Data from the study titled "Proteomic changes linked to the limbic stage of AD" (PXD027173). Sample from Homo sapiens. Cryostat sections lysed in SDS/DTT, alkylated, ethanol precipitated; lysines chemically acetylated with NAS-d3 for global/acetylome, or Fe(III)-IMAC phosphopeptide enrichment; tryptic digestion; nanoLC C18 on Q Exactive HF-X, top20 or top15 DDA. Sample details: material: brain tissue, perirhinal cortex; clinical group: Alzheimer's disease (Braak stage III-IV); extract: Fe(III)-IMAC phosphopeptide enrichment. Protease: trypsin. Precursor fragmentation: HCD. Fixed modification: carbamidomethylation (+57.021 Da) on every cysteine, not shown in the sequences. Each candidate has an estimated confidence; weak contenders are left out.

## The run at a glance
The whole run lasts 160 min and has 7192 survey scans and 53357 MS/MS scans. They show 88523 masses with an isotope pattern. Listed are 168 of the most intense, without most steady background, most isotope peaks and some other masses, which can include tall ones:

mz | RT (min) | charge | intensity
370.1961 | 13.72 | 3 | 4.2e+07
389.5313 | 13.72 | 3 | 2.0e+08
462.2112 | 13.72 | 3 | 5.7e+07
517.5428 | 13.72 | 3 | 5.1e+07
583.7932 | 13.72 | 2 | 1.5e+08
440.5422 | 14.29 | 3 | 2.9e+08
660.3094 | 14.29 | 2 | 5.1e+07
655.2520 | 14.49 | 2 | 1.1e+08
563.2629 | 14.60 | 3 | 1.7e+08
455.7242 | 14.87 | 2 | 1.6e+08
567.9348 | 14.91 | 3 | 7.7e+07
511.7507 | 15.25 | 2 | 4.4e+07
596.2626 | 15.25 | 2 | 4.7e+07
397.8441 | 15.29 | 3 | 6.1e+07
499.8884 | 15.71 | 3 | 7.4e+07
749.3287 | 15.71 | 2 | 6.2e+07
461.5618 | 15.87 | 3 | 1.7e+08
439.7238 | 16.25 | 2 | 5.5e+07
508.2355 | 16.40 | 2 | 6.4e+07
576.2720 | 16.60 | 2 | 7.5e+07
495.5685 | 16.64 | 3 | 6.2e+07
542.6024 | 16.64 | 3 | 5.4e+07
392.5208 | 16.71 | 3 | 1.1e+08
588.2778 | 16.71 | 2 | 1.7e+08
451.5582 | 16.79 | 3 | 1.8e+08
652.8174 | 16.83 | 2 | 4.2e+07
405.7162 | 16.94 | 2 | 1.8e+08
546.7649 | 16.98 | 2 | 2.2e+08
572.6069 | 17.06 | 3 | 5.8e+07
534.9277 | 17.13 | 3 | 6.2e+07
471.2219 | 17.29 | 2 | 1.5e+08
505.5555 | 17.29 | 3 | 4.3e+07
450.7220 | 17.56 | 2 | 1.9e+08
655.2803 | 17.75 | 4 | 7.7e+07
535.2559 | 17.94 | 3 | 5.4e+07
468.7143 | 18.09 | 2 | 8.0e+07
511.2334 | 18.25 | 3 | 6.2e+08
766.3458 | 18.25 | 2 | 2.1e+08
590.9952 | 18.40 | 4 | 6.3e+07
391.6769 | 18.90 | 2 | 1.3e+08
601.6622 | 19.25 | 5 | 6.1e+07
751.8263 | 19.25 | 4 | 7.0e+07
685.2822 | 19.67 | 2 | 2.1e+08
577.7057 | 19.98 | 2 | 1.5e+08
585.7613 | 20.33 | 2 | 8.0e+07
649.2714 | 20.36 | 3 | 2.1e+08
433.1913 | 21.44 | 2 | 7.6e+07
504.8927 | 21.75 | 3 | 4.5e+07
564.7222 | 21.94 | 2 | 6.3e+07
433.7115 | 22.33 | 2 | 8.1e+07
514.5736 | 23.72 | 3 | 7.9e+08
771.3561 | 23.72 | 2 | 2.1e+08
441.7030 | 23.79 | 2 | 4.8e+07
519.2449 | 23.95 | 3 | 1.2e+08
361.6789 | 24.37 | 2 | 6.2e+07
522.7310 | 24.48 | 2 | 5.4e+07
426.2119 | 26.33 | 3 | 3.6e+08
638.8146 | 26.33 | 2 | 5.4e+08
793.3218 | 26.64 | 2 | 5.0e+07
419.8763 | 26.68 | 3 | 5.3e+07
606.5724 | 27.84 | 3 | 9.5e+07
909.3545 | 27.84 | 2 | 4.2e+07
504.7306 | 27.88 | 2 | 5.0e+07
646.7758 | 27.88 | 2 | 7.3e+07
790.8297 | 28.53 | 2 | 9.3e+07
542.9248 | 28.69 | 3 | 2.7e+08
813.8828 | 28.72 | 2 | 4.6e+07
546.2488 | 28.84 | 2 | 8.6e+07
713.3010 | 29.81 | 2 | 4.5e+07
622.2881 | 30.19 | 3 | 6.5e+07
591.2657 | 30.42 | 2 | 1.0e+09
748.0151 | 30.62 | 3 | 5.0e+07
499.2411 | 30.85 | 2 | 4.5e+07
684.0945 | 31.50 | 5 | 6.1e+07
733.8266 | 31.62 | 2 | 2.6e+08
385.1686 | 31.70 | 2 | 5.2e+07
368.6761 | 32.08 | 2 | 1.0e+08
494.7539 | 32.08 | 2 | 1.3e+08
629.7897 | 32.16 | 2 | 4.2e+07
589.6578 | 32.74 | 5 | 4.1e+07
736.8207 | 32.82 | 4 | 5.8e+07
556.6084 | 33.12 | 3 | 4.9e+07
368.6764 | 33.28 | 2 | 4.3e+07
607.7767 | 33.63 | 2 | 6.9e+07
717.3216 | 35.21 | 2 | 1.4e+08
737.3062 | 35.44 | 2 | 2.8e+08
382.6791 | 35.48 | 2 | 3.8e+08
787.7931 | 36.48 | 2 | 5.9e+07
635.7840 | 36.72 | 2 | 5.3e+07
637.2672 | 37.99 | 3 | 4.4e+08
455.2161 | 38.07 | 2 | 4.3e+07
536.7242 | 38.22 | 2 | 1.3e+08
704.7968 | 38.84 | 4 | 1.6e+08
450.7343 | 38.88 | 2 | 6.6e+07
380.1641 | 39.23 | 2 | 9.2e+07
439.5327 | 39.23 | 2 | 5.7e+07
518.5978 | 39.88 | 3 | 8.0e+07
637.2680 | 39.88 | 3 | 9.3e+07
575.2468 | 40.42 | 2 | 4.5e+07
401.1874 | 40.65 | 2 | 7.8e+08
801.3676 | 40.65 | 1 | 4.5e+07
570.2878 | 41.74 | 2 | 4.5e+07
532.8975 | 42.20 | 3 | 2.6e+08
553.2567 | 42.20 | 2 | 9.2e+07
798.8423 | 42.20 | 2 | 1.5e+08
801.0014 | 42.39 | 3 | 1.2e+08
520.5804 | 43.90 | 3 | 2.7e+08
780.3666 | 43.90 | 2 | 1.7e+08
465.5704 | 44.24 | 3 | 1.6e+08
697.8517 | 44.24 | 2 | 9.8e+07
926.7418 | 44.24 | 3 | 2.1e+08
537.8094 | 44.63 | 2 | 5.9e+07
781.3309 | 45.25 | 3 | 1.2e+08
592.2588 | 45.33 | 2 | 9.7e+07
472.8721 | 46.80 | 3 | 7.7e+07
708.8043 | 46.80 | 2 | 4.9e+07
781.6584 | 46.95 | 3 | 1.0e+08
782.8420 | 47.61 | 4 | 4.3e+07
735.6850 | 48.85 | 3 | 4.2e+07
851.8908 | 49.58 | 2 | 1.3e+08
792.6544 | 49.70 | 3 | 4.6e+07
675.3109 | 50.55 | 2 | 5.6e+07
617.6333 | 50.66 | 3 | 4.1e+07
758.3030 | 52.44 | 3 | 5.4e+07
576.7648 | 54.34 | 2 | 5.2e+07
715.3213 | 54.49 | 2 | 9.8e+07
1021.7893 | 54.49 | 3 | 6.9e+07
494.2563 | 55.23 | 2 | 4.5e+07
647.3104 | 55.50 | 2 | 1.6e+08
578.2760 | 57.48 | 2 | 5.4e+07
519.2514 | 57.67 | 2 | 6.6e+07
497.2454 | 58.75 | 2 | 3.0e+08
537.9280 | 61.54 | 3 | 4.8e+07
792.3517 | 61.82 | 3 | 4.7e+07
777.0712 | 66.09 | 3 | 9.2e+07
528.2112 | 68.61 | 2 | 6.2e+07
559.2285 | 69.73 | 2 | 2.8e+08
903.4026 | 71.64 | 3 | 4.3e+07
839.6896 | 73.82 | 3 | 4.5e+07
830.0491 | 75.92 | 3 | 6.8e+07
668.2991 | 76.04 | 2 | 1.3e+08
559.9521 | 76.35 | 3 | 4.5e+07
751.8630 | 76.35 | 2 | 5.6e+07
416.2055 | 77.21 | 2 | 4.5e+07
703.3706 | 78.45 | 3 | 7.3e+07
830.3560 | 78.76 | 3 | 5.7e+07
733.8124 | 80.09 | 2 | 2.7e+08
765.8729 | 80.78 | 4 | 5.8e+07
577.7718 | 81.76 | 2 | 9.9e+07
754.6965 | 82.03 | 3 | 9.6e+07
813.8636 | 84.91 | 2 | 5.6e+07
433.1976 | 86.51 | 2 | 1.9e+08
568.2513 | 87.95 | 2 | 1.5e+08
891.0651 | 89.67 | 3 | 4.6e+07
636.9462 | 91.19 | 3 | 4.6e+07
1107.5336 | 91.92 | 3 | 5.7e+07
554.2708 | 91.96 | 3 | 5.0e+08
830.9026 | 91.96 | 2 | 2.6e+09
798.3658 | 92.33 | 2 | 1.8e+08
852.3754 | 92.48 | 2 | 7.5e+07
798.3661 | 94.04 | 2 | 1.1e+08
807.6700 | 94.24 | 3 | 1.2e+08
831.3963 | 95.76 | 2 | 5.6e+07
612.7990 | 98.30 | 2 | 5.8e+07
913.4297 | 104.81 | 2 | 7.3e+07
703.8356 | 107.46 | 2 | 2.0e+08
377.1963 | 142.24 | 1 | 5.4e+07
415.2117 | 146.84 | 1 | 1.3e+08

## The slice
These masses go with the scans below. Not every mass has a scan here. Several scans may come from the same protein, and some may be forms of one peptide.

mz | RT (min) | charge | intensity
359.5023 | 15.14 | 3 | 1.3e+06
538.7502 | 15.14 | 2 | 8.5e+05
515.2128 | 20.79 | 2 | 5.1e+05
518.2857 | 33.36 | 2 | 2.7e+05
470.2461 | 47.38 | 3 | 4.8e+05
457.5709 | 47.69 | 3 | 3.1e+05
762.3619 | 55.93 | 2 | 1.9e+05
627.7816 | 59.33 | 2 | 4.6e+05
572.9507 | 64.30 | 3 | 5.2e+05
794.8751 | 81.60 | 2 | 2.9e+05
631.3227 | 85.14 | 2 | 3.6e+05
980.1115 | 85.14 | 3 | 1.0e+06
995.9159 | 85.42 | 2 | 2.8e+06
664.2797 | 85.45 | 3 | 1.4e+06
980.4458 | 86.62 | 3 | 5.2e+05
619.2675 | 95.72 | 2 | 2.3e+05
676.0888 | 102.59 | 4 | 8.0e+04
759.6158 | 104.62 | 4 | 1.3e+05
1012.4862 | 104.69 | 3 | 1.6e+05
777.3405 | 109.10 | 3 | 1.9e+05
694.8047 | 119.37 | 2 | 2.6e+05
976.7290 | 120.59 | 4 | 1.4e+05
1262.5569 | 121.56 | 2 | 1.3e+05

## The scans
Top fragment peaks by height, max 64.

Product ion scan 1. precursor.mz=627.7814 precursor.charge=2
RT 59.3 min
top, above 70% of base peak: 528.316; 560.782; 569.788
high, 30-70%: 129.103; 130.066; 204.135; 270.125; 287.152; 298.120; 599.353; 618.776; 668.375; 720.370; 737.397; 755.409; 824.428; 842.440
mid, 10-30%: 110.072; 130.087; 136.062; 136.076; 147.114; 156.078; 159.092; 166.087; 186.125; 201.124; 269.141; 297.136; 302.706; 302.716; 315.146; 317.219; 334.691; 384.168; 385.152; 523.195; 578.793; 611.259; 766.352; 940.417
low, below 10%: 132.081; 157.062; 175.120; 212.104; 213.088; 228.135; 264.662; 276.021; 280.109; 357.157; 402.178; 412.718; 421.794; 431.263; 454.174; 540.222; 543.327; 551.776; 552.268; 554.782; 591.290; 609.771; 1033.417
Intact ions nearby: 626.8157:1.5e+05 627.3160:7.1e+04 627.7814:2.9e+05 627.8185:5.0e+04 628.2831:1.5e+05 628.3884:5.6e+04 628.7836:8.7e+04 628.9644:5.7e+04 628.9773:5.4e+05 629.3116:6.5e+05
Proposed sequence: QWSSS(+79.97)APNLGK [confident]
Explained peaks:
- 147.114: y(1) +K
- 204.135: y(2) +G
- 317.219: y(3) +L
- 431.263: y(4) +N
- 528.316: y(5) +P
- 264.662: y(5)(2+)
- 599.353: y(6) +A
- 766.352: y(7) +S(+79.97)
- 940.417: y(9) +SS
- 315.146: b(2) +QW
- 402.178: b(3) +S
- 129.103: y(1)-18
- 130.087: y(1)-17
- 186.125: y(2)-18
- 668.375: y(7)-98
- 334.691: y(7)-98(2+)
- 755.409: y(8)-98
- 842.440: y(9)-98
- 297.136: b(2)-18
- 298.120: b(2)-17
- 384.168: b(3)-18
- 385.152: b(3)-17
- 1033.417: b(9)-18
- 287.152: a(2)
- 578.793: p-98(2+)
- 618.776: p-18(2+)
- 212.104: int. PN
- 228.135: int. NL
- 159.092: immonium W

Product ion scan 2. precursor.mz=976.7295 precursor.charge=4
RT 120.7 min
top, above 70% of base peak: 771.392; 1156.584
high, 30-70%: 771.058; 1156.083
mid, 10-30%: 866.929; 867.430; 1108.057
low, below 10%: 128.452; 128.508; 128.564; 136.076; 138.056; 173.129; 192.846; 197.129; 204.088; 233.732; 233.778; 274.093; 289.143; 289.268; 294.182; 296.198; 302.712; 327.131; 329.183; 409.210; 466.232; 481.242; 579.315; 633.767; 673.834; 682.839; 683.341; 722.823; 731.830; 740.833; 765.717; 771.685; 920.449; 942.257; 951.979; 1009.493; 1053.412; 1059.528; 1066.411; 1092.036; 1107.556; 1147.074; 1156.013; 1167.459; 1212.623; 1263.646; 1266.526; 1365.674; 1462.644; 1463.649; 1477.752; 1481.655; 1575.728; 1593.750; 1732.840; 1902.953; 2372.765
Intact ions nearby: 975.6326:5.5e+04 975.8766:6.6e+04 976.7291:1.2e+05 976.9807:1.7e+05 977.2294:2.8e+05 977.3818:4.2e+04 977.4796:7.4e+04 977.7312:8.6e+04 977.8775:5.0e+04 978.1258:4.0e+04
Proposed sequence: SIQTS(+79.97)PTEEGGVLTLPPVDGLPGRPPCPPGAESGPQTK [leaning]; alternatively SIQT(+79.97)SPTEEGGVLTLPPVDGLPGRPPCPPGAESGPQTK [doubtful]; alternatively SIQTSPT(+79.97)EEGGVLTLPPVDGLPGRPPCPPGAESGPQTK [doubtful]
Explained peaks, assuming the first:
- 409.210: y(8)(2+)
- 1732.840: y(17)
- 866.929: y(17)(2+)
- 1902.953: y(19) +GL
- 951.979: y(19)(2+)
- 1009.493: y(20)(2+) +D
- 1107.556: y(22)(2+) +PV
- 1156.083: y(23)(2+) +P
- 771.058: y(23)(3+)
- 1212.623: y(24)(2+) +L
- 329.183: b(3) +SIQ
- 1053.412: b(9)
- 1167.459: b(11) +GG
- 1266.526: b(12) +V
- 1593.750: b(15) +LTL
- 1147.074: y(23)-18(2+)
- 1462.644: b(14)-18
- 1575.728: b(15)-18
- 173.129: a(2)
- 294.182: int. PPV
- 466.232: int. PPVDG
- 579.315: int. PPVDGL
- 771.392: y(23)(3+) iso1
- 867.430: y(17)(2+) iso1
- 1108.057: y(22)(2+) iso1
- 1156.584: y(23)(2+) iso1
- 1463.649: b(14)-18 iso1

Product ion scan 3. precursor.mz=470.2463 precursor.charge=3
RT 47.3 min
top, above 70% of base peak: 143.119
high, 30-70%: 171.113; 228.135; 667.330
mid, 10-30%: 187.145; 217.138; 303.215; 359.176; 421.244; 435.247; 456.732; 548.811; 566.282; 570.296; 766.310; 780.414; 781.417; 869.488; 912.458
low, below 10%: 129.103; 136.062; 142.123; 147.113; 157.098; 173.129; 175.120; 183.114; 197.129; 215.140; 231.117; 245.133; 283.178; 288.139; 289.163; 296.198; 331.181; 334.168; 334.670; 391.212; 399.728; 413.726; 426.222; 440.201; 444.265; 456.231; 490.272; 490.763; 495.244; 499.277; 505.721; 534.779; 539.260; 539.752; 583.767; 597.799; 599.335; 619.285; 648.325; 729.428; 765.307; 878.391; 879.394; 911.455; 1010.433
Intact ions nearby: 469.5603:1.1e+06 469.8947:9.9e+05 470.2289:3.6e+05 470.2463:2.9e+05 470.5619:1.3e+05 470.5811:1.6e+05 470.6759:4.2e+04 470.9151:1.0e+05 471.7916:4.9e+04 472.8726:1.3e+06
Proposed sequence: ITVQAS(+79.97)PTLDKR [confident]
Explained peaks:
- 175.120: y(1) +R
- 303.215: y(2) +K
- 729.428: y(6)
- 597.799: y(10)(2+)
- 648.325: y(11)(2+) +T
- 215.140: b(2) +IT
- 879.394: y(7)-17
- 399.728: y(7)-98(2+)
- 440.201: y(7)-17(2+)
- 869.488: y(8)-98
- 435.247: y(8)-98(2+)
- 499.277: y(9)-98(2+)
- 539.260: y(9)-18(2+)
- 539.752: y(9)-17(2+)
- 548.811: y(10)-98(2+)
- 599.335: y(11)-98(2+)
- 197.129: b(2)-18
- 296.198: b(3)-18
- 187.145: a(2)

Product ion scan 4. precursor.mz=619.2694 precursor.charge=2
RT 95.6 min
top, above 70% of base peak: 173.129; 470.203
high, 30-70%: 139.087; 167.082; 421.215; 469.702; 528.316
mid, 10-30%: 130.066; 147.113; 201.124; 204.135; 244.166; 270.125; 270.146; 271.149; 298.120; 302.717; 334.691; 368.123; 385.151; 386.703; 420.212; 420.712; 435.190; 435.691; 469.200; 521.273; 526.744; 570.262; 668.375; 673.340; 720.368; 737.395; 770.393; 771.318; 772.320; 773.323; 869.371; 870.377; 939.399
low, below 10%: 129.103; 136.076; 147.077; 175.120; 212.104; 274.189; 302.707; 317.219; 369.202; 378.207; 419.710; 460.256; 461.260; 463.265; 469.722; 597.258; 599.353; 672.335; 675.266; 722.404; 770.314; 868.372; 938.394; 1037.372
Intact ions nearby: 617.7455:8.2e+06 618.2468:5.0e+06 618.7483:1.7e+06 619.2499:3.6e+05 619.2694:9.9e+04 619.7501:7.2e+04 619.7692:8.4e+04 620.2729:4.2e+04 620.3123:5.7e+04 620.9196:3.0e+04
Against scan 1, this peptide measures about 17.02 Da lighter. The peaks in common include that scan's y(1), y(2), y(3), y(5) and y(6). Shifted by that mass: that scan's b(2) to 298.120, b(3) to 385.151.
Proposed sequence: (-17.03)-QWSSS(+79.97)APNLGK [fairly confident]; alternatively (-17.03)-QWSS(+79.97)SAPNLGK [doubtful]
Explained peaks, assuming the first:
- 147.113: y(1) +K
- 204.135: y(2) +G
- 317.219: y(3) +L
- 528.316: y(5) +PN
- 599.353: y(6) +A
- 298.120: b(2) +(-17.03)-QW
- 385.151: b(3) +S
- 129.103: y(1)-18
- 668.375: y(7)-98
- 334.691: y(7)-98(2+)
- 378.207: y(8)-98(2+)
- 368.123: b(3)-17
- 270.125: a(2)

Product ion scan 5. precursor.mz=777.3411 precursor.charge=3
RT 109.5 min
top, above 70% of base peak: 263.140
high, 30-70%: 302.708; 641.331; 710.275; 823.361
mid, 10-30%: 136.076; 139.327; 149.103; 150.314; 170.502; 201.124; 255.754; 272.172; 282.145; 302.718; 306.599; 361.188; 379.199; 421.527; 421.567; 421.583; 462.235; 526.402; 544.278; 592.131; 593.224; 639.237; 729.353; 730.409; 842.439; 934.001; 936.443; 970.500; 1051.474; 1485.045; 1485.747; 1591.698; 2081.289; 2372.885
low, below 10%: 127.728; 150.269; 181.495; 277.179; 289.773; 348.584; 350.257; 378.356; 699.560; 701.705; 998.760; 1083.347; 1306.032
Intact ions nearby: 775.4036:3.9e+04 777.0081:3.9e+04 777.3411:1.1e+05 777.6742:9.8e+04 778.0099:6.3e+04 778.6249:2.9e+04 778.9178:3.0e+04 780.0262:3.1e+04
Proposed sequence: HEDEQALLDQNS(+79.97)QTPPPSPF [leaning]; alternatively HEDEQALLDQNSQT(+79.97)PPPSPF [doubtful]
Explained peaks, assuming the first:
- 263.140: y(2) +PF
- 544.278: y(5) +PPS
- 641.331: y(6) +P
- 639.237: b(5)
- 710.275: b(6) +A
- 823.361: b(7) +L
- 936.443: b(8) +L
- 1051.474: b(9) +D
- 1591.698: b(14)-98
- 282.145: int. PPS
- 379.199: int. PPPS

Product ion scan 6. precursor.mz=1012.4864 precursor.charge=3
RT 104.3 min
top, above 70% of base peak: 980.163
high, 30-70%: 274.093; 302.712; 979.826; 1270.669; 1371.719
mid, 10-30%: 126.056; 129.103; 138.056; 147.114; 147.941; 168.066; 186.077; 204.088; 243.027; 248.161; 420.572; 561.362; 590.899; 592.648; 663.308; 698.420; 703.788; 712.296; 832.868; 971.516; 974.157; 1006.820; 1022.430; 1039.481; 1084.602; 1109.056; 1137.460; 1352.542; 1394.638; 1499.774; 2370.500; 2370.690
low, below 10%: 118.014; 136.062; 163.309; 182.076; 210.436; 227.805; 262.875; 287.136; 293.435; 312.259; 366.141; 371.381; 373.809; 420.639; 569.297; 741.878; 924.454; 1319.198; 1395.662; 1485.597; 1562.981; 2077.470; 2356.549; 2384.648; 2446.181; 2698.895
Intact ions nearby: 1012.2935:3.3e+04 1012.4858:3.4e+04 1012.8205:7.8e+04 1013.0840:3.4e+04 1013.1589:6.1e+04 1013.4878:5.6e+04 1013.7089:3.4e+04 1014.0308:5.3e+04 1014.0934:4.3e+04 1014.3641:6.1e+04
Proposed sequence: GAGGS(+79.97)REDVLDSQALQTGELDSAHSLLTK [fairly confident]
Explained peaks:
- 147.114: y(1) +K
- 248.161: y(2) +T
- 561.362: y(5) +SLL
- 698.420: y(6) +H
- 971.516: y(9) +DSA
- 1084.602: y(10) +L
- 1270.669: y(12) +GE
- 1371.719: y(13) +T
- 1499.774: y(14) +Q
- 1022.430: b(10)
- 1137.460: b(11) +D
- 1352.542: b(13) +SQ
- 712.296: b(14)(2+) +A
- 832.868: b(16)(2+) +LQ
- 1394.638: b(27)(2+)
- 129.103: y(1)-18
- 741.878: y(14)-17(2+)
- 924.454: b(10)-98
- 1039.481: b(11)-98
- 663.308: b(14)-98(2+)
- 703.788: b(14)-17(2+)
- 979.826: p-98(3+)
- 287.136: int. SQA
- 980.163: p-98(3+) iso1

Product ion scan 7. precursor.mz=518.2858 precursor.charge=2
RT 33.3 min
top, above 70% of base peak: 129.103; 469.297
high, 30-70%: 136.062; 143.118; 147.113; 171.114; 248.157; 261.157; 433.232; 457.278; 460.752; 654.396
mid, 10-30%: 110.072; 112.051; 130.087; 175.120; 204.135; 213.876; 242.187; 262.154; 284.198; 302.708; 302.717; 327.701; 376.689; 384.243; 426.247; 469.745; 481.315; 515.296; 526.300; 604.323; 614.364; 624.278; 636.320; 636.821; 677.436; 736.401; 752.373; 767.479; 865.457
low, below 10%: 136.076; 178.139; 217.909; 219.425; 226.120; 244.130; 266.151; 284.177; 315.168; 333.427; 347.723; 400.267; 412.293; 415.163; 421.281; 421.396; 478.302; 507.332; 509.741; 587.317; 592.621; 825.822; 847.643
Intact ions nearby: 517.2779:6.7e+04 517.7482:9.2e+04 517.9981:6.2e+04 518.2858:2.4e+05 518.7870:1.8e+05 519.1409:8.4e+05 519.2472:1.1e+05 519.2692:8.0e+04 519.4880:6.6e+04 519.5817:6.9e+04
Proposed sequence: GLLKS(+79.97)PVNK [confident]
Explained peaks:
- 147.113: y(1) +K
- 261.157: y(2) +N
- 457.278: y(4) +PV
- 624.278: y(5) +S(+79.97)
- 752.373: y(6) +K
- 376.689: y(6)(2+)
- 865.457: y(7) +L
- 433.232: y(7)(2+)
- 171.114: b(2) +GL
- 284.198: b(3) +L
- 412.293: b(4) +K
- 129.103: y(1)-18
- 130.087: y(1)-17
- 244.130: y(2)-17
- 526.300: y(5)-98
- 654.396: y(6)-98
- 327.701: y(6)-98(2+)
- 767.479: y(7)-98
- 384.243: y(7)-98(2+)
- 481.315: b(5)-98
- 677.436: b(7)-98
- 143.118: a(2)
- 469.297: p-98(2+)
- 242.187: int. LK

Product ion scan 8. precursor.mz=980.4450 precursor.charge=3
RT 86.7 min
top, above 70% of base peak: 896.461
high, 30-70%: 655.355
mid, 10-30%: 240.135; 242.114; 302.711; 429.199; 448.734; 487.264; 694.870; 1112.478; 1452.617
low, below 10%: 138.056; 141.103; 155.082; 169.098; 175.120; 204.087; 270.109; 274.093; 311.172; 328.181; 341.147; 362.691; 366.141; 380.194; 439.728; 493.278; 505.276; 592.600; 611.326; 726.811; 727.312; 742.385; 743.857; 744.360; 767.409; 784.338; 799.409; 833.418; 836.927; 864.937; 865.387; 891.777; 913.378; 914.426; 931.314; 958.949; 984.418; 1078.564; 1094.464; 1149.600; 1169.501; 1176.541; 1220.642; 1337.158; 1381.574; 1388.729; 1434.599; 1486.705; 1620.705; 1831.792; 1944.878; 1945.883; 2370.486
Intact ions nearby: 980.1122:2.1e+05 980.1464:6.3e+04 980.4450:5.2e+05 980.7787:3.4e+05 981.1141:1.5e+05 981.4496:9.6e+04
Proposed sequence: LGEEPEEEAQGPDAPAAAS(+79.97)LPGSPAPSQR as its M+1 isotope [confident]
Explained peaks:
- 175.120: y(1) +R
- 487.264: y(4) +PSQ
- 655.355: y(6) +PA
- 328.181: y(6)(2+)
- 742.385: y(7) +S
- 799.409: y(8) +G
- 896.461: y(9) +P
- 448.734: y(9)(2+)
- 505.276: y(10)(2+) +L
- 1176.541: y(11) +S(+79.97)
- 1486.705: y(15)
- 743.857: y(15)(2+)
- 429.199: b(4)
- 784.338: b(7) +PEE
- 913.378: b(8) +E
- 984.418: b(9) +A
- 1112.478: b(10) +Q
- 1169.501: b(11) +G
- 1381.574: b(13) +PD
- 1452.617: b(14) +A
- 1620.705: b(16) +PA
- 362.691: y(7)-18(2+)
- 439.728: y(9)-18(2+)
- 1078.564: y(11)-98
- 1149.600: y(12)-98
- 1220.642: y(13)-98
- 1388.729: y(15)-98
- 694.870: y(15)-98(2+)
- 864.937: y(19)-98(2+)
- 1094.464: b(10)-18
- 1434.599: b(14)-18
- 1831.792: b(19)-98
- 1944.878: b(20)-98
- 141.103: int. AP-28
- 155.082: int. GP
- 169.098: int. AP
- 240.135: int. APA
- 242.114: int. PGS
- 270.109: int. GPD
- 311.172: int. APAA
- 341.147: int. GPDA
- 744.360: y(15)(2+) iso1
- 1945.883: b(20)-98 iso1

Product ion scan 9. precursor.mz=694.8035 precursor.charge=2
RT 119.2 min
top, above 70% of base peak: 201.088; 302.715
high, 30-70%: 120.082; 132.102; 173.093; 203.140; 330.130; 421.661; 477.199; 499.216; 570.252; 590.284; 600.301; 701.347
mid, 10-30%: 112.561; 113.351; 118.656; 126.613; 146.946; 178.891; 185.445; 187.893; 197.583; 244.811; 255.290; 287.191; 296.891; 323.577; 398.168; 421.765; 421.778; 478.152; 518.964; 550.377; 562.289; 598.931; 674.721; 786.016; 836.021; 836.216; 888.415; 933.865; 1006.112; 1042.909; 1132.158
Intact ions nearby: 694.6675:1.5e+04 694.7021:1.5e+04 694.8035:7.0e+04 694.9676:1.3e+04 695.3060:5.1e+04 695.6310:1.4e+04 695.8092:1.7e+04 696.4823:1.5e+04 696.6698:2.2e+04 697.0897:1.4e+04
Proposed sequence: AEEFLTAS(+79.97)QEAL [fairly confident]; alternatively AEEFLT(+79.97)ASQEAL [doubtful]
Explained peaks, assuming the first:
- 132.102: y(1) +L
- 203.140: y(2) +A
- 201.088: b(2) +AE
- 330.130: b(3) +E
- 477.199: b(4) +F
- 590.284: b(5) +L
- 600.301: y(6)-98
- 701.347: y(7)-98
- 173.093: a(2)
- 562.289: a(5)
- 120.082: immonium F

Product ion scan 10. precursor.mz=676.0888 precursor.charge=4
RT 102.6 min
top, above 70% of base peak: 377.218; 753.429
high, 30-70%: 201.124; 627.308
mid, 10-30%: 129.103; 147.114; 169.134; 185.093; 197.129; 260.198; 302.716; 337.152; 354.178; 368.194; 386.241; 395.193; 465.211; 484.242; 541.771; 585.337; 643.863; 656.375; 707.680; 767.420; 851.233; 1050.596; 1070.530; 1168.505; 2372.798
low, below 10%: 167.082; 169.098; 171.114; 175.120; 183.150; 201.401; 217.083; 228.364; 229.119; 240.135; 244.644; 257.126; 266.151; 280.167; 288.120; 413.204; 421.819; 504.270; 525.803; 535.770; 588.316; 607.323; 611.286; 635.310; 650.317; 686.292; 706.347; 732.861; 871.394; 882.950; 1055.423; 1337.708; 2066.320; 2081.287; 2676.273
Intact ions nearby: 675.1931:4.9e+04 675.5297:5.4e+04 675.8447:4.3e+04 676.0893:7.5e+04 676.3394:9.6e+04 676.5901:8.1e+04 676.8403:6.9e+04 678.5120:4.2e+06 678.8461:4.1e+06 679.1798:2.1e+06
Proposed sequence: EPQQPPS(+79.97)PGGLPVSEAPSLPAAQPAAK [fairly confident]
Explained peaks:
- 147.114: y(1) +K
- 386.241: y(4) +PAA
- 585.337: y(6) +AQ
- 656.375: y(7) +A
- 753.429: y(8) +P
- 377.218: y(8)(2+)
- 1050.596: y(11) +PSL
- 525.803: y(11)(2+)
- 1337.708: y(14) +SEA
- 767.420: y(16)(2+) +PV
- 1055.423: b(10)
- 1168.505: b(11) +L
- 129.103: y(1)-18
- 201.124: y(2)-17
- 337.152: b(3)-18
- 465.211: b(4)-18
- 1070.530: b(11)-98
- 167.082: int. PS-18
- 169.098: int. AP
- 169.134: int. PV-28
- 171.114: int. GL
- 185.093: int. PS
- 197.129: int. PV
- 217.083: int. SE
- 240.135: int. PAA
- 257.126: int. QQ
- 288.120: int. SEA
- 354.178: int. PQQ
- 368.194: int. PAAQ
- 413.204: int. PVSE
- 484.242: int. PVSEA

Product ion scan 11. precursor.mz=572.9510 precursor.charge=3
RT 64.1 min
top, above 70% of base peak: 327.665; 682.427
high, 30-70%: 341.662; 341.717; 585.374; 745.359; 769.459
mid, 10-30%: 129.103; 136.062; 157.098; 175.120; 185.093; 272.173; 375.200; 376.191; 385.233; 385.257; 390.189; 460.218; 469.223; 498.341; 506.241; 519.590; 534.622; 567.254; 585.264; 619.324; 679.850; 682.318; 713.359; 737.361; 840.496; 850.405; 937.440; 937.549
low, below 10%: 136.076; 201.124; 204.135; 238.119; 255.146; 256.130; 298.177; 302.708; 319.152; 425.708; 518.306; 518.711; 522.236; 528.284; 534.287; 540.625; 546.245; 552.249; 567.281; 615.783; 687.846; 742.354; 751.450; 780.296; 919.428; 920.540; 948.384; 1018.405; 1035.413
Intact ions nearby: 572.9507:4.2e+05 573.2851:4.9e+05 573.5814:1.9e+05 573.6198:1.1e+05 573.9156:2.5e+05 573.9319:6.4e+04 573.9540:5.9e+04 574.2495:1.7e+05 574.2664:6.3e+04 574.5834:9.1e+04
Proposed sequence: KGSDGAS(+79.97)PPASPSIIPR [fairly confident]; alternatively KGS(+79.97)DGASPPASPSIIPR [doubtful]
Explained peaks, assuming the first:
- 175.120: y(1) +R
- 272.173: y(2) +P
- 385.257: y(3) +I
- 498.341: y(4) +I
- 585.374: y(5) +S
- 682.427: y(6) +P
- 341.717: y(6)(2+)
- 769.459: y(7) +S
- 385.233: y(7)(2+)
- 840.496: y(8) +A
- 937.549: y(9) +P
- 780.296: b(8)
- 948.384: b(10) +PA
- 1035.413: b(11) +S
- 751.450: y(7)-18
- 255.146: b(3)-18
- 256.130: b(3)-17
- 585.264: b(7)-98
- 682.318: b(8)-98
- 341.662: b(8)-98(2+)
- 390.189: b(9)-98(2+)
- 850.405: b(10)-98
- 425.708: b(10)-98(2+)
- 937.440: b(11)-98
- 469.223: b(11)-98(2+)
- 567.281: p-17(3+)
- 157.098: int. SP-28
- 185.093: int. SP
- 201.124: int. SI
- 298.177: int. PSI

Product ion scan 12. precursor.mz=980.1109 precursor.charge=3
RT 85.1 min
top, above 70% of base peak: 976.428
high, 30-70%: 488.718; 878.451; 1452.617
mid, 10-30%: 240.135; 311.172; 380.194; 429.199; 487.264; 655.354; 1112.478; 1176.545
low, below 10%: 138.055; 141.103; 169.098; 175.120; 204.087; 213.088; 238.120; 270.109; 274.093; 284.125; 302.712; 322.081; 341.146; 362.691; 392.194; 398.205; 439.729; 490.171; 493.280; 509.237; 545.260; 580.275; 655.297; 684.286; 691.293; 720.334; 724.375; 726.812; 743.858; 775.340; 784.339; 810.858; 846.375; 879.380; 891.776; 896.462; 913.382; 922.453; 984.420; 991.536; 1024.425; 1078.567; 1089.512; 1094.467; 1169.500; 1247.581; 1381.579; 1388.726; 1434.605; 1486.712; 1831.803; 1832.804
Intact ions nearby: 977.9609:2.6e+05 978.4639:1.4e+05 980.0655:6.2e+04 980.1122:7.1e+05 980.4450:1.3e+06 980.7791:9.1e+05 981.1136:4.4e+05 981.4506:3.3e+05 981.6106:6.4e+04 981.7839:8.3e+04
Proposed sequence: LGEEPEEEAQGPDAPAAASLPGS(+79.97)PAPSQR [confident]
Explained peaks:
- 175.120: y(1) +R
- 487.264: y(4) +PSQ
- 655.354: y(6) +PA
- 879.380: y(8) +GS(+79.97)
- 976.428: y(9) +P
- 488.718: y(9)(2+)
- 1089.512: y(10) +L
- 545.260: y(10)(2+)
- 1176.545: y(11) +S
- 1247.581: y(12) +A
- 1486.712: y(15) +PAA
- 743.858: y(15)(2+)
- 429.199: b(4)
- 655.297: b(6) +PE
- 784.339: b(7) +E
- 913.382: b(8) +E
- 984.420: b(9) +A
- 1112.478: b(10) +Q
- 1169.500: b(11) +G
- 1381.579: b(13) +PD
- 1452.617: b(14) +A
- 724.375: y(7)-98
- 362.691: y(7)-98(2+)
- 878.451: y(9)-98
- 439.729: y(9)-98(2+)
- 991.536: y(10)-98
- 1078.567: y(11)-98
- 1388.726: y(15)-98
- 1094.467: b(10)-18
- 1434.605: b(14)-18
- 1831.803: b(19)-18
- 141.103: int. AP-28
- 169.098: int. AP
- 213.088: int. PD
- 240.135: int. APA
- 270.109: int. GPD
- 284.125: int. PDA
- 311.172: int. APAA
- 322.081: int. PGS(+79.97)
- 341.146: int. GPDA
- 398.205: int. PAAAS
- 490.171: int. PGS(+79.97)PA
- 684.286: int. PEEEAQ
- 1832.804: b(19)-18 iso1

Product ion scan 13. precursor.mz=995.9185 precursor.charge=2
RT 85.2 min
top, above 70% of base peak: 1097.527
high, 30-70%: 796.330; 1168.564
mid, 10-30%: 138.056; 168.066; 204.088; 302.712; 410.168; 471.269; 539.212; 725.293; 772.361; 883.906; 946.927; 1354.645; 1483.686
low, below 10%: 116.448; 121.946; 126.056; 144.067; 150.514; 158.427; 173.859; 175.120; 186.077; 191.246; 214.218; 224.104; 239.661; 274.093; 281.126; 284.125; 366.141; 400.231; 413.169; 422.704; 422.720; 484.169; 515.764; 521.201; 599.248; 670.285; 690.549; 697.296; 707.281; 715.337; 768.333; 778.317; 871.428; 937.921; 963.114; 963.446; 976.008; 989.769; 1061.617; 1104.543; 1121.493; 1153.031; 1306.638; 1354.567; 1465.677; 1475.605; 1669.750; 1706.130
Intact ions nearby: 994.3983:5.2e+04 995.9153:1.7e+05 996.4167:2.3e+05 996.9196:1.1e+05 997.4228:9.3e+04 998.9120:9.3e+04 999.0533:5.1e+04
Proposed sequence: GS(+79.97)PGEEWAPEVGEDAPQR [confident]
Explained peaks:
- 175.120: y(1) +R
- 400.231: y(3) +PQ
- 471.269: y(4) +A
- 715.337: y(6) +ED
- 772.361: y(7) +G
- 871.428: y(8) +V
- 1097.527: y(10) +PE
- 1168.564: y(11) +A
- 1354.645: y(12) +W
- 1483.686: y(13) +E
- 1669.750: y(15) +GE
- 883.906: y(16)(2+) +P
- 1465.677: y(13)-18
- 224.104: b(3)-98
- 281.126: b(4)-98
- 410.168: b(5)-98
- 539.212: b(6)-98
- 725.293: b(7)-98
- 796.330: b(8)-98
- 1121.493: b(11)-98
- 946.927: p-98(2+)
- 284.125: int. PGE
- 413.169: int. PGEE
- 599.248: int. PGEEW
- 670.285: int. PGEEWA

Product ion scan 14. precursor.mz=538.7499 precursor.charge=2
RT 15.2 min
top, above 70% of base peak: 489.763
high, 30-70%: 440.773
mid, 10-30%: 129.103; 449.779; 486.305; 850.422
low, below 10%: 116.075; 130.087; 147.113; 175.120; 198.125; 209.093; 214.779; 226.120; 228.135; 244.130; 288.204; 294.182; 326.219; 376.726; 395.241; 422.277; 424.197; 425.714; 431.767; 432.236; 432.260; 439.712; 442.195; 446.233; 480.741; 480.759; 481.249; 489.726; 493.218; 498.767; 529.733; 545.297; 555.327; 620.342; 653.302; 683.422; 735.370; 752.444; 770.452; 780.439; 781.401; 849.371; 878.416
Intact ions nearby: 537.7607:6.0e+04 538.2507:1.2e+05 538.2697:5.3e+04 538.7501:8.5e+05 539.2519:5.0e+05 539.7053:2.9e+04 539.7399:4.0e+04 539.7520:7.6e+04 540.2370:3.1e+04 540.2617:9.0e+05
Proposed sequence: KS(+79.97)KS(+79.97)PTLR [confident]
Explained peaks:
- 175.120: y(1) +R
- 288.204: y(2) +L
- 486.305: y(4) +PT
- 653.302: y(5) +S(+79.97)
- 781.401: y(6) +K
- 424.197: b(3) +KS(+79.97)K
- 555.327: y(5)-98
- 683.422: y(6)-98
- 850.422: y(7)-98
- 425.714: y(7)-98(2+)
- 198.125: b(2)-98
- 326.219: b(3)-98
- 493.218: b(4)-98
- 489.763: p-98(2+)

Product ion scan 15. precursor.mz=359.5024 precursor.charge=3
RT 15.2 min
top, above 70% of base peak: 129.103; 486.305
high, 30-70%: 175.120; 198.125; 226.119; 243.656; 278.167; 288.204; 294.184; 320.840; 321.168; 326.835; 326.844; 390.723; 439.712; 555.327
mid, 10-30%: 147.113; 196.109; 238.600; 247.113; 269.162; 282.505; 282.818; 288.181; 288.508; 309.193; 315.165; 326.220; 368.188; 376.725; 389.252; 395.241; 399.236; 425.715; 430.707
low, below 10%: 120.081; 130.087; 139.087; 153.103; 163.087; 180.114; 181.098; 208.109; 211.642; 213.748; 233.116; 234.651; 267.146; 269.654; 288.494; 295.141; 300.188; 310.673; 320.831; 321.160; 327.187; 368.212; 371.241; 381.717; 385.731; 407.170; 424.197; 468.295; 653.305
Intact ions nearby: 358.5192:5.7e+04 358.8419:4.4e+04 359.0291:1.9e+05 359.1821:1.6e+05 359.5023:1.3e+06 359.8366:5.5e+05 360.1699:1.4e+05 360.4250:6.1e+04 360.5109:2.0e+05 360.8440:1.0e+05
Same neutral mass as scan 14, in a different charge state and at about the same time. The peaks in common include scan 14's b(3), y(1), y(2), y(4) and y(5).
Proposed sequence: KS(+79.97)KS(+79.97)PTLR [confident]
Explained peaks:
- 175.120: y(1) +R
- 288.204: y(2) +L
- 389.252: y(3) +T
- 486.305: y(4) +P
- 243.656: y(4)(2+)
- 653.305: y(5) +S(+79.97)
- 424.197: b(3) +KS(+79.97)K
- 371.241: y(3)-18
- 468.295: y(4)-18
- 234.651: y(4)-18(2+)
- 555.327: y(5)-98
- 278.167: y(5)-98(2+)
- 425.715: y(7)-98(2+)
- 198.125: b(2)-98
- 326.220: b(3)-98
- 407.170: b(3)-17
- 247.113: b(4)-98(2+)
- 326.844: p-98(3+)

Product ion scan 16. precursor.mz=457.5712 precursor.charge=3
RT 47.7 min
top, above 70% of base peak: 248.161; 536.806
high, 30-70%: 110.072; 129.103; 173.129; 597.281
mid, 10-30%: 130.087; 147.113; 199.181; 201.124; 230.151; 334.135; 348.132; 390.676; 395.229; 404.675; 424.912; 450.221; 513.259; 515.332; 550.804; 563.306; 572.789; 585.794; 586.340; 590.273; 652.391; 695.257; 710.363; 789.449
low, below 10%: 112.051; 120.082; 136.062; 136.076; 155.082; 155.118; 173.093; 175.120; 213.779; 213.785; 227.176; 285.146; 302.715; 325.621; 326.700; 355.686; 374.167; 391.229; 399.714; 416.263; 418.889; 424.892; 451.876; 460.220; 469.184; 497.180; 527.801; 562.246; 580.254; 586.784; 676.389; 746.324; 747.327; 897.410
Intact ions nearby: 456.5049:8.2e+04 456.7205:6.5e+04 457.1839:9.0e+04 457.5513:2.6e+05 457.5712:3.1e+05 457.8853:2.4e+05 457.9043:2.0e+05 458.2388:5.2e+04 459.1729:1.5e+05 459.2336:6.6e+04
Proposed sequence: TVS(+79.97)TLHHVLQR [leaning]; alternatively TVST(+79.97)LHHVLQR [doubtful]
Explained peaks, assuming the first:
- 175.120: y(1) +R
- 416.263: y(3) +LQ
- 515.332: y(4) +V
- 652.391: y(5) +H
- 326.700: y(5)(2+)
- 789.449: y(6) +H
- 395.229: y(6)(2+)
- 585.794: y(9)(2+) +S(+79.97)TL
- 201.124: b(2) +TV
- 536.806: y(9)-98(2+)
- 586.340: y(10)-98(2+)
- 173.129: a(2)
- 424.912: p-98(3+)
- 110.072: immonium H

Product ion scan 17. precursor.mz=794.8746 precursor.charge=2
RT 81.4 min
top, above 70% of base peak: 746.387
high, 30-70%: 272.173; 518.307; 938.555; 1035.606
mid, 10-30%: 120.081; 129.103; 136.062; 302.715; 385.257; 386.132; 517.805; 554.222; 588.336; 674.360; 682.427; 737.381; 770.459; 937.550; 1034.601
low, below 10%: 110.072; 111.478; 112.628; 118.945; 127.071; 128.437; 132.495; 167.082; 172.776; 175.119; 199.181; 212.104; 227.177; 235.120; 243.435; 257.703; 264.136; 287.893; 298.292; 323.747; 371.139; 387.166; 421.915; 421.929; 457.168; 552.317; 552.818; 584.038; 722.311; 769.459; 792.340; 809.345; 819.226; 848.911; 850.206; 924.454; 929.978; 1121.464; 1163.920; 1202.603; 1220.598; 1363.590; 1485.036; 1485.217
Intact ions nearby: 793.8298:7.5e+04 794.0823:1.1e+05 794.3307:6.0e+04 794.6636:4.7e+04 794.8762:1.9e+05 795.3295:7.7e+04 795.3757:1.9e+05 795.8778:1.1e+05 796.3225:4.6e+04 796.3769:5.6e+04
Relative to scan 11, this peptide measures about 128.10 Da lighter. The peaks in common include that scan's y(1), y(2), y(3), y(6), y(7) and y(9).
Proposed sequence: GSDGAS(+79.97)PPASPSIIPR [confident]
Explained peaks:
- 175.119: y(1) +R
- 272.173: y(2) +P
- 385.257: y(3) +I
- 682.427: y(6) +PSI
- 769.459: y(7) +S
- 937.550: y(9) +PA
- 1034.601: y(10) +P
- 517.805: y(10)(2+)
- 552.317: y(11)-98(2+)
- 457.168: b(6)-98
- 554.222: b(7)-98
- 722.311: b(9)-98
- 809.345: b(10)-98

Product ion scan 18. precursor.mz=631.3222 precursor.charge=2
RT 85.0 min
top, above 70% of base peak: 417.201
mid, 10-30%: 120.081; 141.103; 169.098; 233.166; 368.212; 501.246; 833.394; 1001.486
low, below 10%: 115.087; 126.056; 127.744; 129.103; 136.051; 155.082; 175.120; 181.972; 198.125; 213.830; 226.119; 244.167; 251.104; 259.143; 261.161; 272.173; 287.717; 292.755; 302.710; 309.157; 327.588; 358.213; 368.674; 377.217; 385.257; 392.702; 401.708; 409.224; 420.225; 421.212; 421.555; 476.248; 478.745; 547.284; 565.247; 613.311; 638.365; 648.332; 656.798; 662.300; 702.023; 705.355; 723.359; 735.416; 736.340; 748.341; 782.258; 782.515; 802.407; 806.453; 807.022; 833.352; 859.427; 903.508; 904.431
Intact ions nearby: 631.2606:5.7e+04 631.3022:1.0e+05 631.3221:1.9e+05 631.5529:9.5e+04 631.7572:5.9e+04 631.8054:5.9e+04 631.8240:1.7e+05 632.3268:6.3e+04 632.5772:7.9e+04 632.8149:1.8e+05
Proposed sequence: FIPAPPSS(+79.97)PLR [leaning]; alternatively FIPAPPS(+79.97)SPLR [doubtful]
Explained peaks, assuming the first:
- 175.120: y(1) +R
- 385.257: y(3) +PL
- 736.340: y(6) +PSS(+79.97)
- 368.674: y(6)(2+)
- 833.394: y(7) +P
- 417.201: y(7)(2+)
- 904.431: y(8) +A
- 1001.486: y(9) +P
- 501.246: y(9)(2+)
- 261.161: b(2) +FI
- 358.213: b(3) +P
- 638.365: y(6)-98
- 735.416: y(7)-98
- 368.212: y(7)-98(2+)
- 806.453: y(8)-98
- 903.508: y(9)-98
- 233.166: a(2)
- 141.103: int. PA-28
- 169.098: int. PA
- 120.081: immonium F

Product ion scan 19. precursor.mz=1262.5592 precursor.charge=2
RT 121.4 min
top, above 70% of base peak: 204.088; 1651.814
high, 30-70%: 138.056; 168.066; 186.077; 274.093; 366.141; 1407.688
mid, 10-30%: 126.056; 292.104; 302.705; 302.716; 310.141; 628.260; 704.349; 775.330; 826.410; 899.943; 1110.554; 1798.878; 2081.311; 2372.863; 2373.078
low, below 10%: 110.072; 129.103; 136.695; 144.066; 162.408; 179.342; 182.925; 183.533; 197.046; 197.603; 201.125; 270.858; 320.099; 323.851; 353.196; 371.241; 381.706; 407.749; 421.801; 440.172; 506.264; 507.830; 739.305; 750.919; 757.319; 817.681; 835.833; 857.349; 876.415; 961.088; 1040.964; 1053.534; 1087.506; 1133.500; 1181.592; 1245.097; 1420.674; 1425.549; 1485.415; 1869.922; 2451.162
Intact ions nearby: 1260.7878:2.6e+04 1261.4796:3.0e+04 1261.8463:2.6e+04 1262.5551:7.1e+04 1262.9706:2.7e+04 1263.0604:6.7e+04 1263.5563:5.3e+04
Proposed sequence: DS(+79.97)PSSTAFPFPEAGPGEEAAGAPVR [tentative]; alternatively DSPS(+79.97)STAFPFPEAGPGEEAAGAPVR [doubtful]; alternatively DSPSS(+79.97)TAFPFPEAGPGEEAAGAPVR [doubtful]
Explained peaks, assuming the first:
- 371.241: y(3) +PVR
- 1053.534: y(11)
- 1110.554: y(12) +G
- 1181.592: y(13) +A
- 1407.688: y(15) +PE
- 704.349: y(15)(2+)
- 1651.814: y(17) +PF
- 826.410: y(17)(2+)
- 1798.878: y(18) +F
- 899.943: y(18)(2+)
- 1869.922: y(19) +A
- 628.260: b(7)-98
- 775.330: b(8)-98

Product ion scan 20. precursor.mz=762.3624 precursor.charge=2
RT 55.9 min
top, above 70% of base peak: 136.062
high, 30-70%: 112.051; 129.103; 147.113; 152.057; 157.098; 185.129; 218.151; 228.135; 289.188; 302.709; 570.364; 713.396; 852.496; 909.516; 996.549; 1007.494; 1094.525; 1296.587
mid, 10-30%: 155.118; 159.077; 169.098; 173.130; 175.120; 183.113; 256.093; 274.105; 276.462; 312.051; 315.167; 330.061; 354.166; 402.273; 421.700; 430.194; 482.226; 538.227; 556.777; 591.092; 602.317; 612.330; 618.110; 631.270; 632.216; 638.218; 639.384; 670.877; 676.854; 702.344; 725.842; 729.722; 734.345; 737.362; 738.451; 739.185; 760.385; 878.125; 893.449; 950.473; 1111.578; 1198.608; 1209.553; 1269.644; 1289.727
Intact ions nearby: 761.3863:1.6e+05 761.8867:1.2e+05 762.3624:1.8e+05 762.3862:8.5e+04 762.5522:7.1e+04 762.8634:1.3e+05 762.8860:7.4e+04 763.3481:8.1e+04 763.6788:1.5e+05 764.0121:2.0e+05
Proposed sequence: GVASDSGGGVS(+79.97)PALAAK [confident]
Explained peaks:
- 147.113: y(1) +K
- 218.151: y(2) +A
- 289.188: y(3) +A
- 402.273: y(4) +L
- 570.364: y(6) +PA
- 737.362: y(7) +S(+79.97)
- 893.449: y(9) +GV
- 950.473: y(10) +G
- 1007.494: y(11) +G
- 1094.525: y(12) +S
- 1209.553: y(13) +D
- 1296.587: y(14) +S
- 157.098: b(2) +GV
- 228.135: b(3) +A
- 315.167: b(4) +S
- 430.194: b(5) +D
- 631.270: b(8) +SGG
- 639.384: y(7)-98
- 738.451: y(8)-98
- 852.496: y(10)-98
- 909.516: y(11)-98
- 996.549: y(12)-98
- 1111.578: y(13)-98
- 1198.608: y(14)-98
- 1269.644: y(15)-98
- 129.103: a(2)
- 159.077: int. AS
- 169.098: int. PA
- 185.129: int. AL
- 256.093: int. ASD-18
- 274.105: int. ASD

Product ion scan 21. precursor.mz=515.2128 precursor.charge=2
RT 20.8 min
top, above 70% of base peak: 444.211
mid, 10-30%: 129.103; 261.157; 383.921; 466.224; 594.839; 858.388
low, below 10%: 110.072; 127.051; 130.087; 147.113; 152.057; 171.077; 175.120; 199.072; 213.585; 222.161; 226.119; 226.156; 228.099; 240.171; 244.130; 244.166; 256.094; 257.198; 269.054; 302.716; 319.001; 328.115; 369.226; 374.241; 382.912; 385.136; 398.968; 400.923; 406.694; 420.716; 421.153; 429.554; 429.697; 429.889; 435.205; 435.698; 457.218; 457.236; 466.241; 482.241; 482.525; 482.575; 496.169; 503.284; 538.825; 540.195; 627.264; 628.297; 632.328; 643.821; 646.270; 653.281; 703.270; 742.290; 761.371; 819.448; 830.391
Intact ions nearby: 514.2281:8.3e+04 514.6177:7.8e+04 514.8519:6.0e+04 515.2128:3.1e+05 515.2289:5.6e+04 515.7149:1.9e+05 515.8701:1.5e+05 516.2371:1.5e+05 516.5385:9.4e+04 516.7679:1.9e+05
Proposed sequence: TS(+79.97)EEELNK [leaning]; alternatively T(+79.97)SEEELNK [doubtful]
Explained peaks, assuming the first:
- 147.113: y(1) +K
- 261.157: y(2) +N
- 374.241: y(3) +L
- 503.284: y(4) +E
- 632.328: y(5) +E
- 761.371: y(6) +E
- 269.054: b(2) +TS(+79.97)
- 129.103: y(1)-18
- 130.087: y(1)-17
- 244.130: y(2)-17
- 830.391: y(7)-98
- 171.077: b(2)-98
- 466.224: p-98(2+)

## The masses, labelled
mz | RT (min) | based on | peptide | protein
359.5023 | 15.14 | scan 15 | KS(+79.97)KS(+79.97)PTLR | PRP4K
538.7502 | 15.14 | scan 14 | KS(+79.97)KS(+79.97)PTLR | PRP4K
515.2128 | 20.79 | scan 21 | TS(+79.97)EEELNK (site uncertain) | VPS8
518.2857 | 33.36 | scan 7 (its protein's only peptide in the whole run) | GLLKS(+79.97)PVNK | ASTN2 (rests on one peptide)
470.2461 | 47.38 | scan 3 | ITVQAS(+79.97)PTLDKR | MAP3K10
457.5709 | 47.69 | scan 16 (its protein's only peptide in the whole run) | TVS(+79.97)TLHHVLQR (site uncertain) | PDXK (rests on one peptide)
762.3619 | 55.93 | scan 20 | GVASDSGGGVS(+79.97)PALAAK | FMN2
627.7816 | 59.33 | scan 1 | QWSSS(+79.97)APNLGK | MAP3K10
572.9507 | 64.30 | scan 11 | KGSDGAS(+79.97)PPASPSIIPR (site uncertain) | MAP3K10
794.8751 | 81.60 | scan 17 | GSDGAS(+79.97)PPASPSIIPR | MAP3K10
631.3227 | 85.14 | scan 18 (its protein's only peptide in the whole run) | FIPAPPSS(+79.97)PLR (site uncertain) | CNOT10 (rests on one peptide)
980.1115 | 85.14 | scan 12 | LGEEPEEEAQGPDAPAAASLPGS(+79.97)PAPSQR | FMN2
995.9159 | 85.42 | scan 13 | GS(+79.97)PGEEWAPEVGEDAPQR | FMN2
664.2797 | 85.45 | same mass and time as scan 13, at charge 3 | GS(+79.97)PGEEWAPEVGEDAPQR | FMN2
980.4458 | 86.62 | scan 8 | LGEEPEEEAQGPDAPAAAS(+79.97)LPGSPAPSQR as its M+1 isotope | FMN2
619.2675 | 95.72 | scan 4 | (-17.03)-QWSSS(+79.97)APNLGK (site uncertain) | MAP3K10
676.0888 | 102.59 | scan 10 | EPQQPPS(+79.97)PGGLPVSEAPSLPAAQPAAK | FMN2
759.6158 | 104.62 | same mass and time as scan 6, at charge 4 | GAGGS(+79.97)REDVLDSQALQTGELDSAHSLLTK | FMN2
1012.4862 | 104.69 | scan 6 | GAGGS(+79.97)REDVLDSQALQTGELDSAHSLLTK | FMN2
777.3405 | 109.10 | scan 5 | HEDEQALLDQNS(+79.97)QTPPPSPF (site uncertain) | MYCBP2
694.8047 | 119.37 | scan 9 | AEEFLTAS(+79.97)QEAL (site uncertain) | PPP2R5D
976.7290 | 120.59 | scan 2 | SIQTS(+79.97)PTEEGGVLTLPPVDGLPGRPPCPPGAESGPQTK (site uncertain) | FMN2
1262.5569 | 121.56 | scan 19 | DS(+79.97)PSSTAFPFPEAGPGEEAAGAPVR (site uncertain) | FMN2

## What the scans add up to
- Scans 1, 3, 4, 11 and 17: 4 peptides of Mitogen-activated protein kinase kinase kinase 10 (MAP3K10, Q02779). These scans cover residues 484-512 and 585-595 of its 954 residues.
- Scans 2, 6, 8, 10, 12, 13, 19 and 20: 7 peptides of Formin-2 (FMN2, Q9NZ56). These scans cover residues 89-117, 289-340, 360-406, 506-522 and 743-780 of its 1722 residues.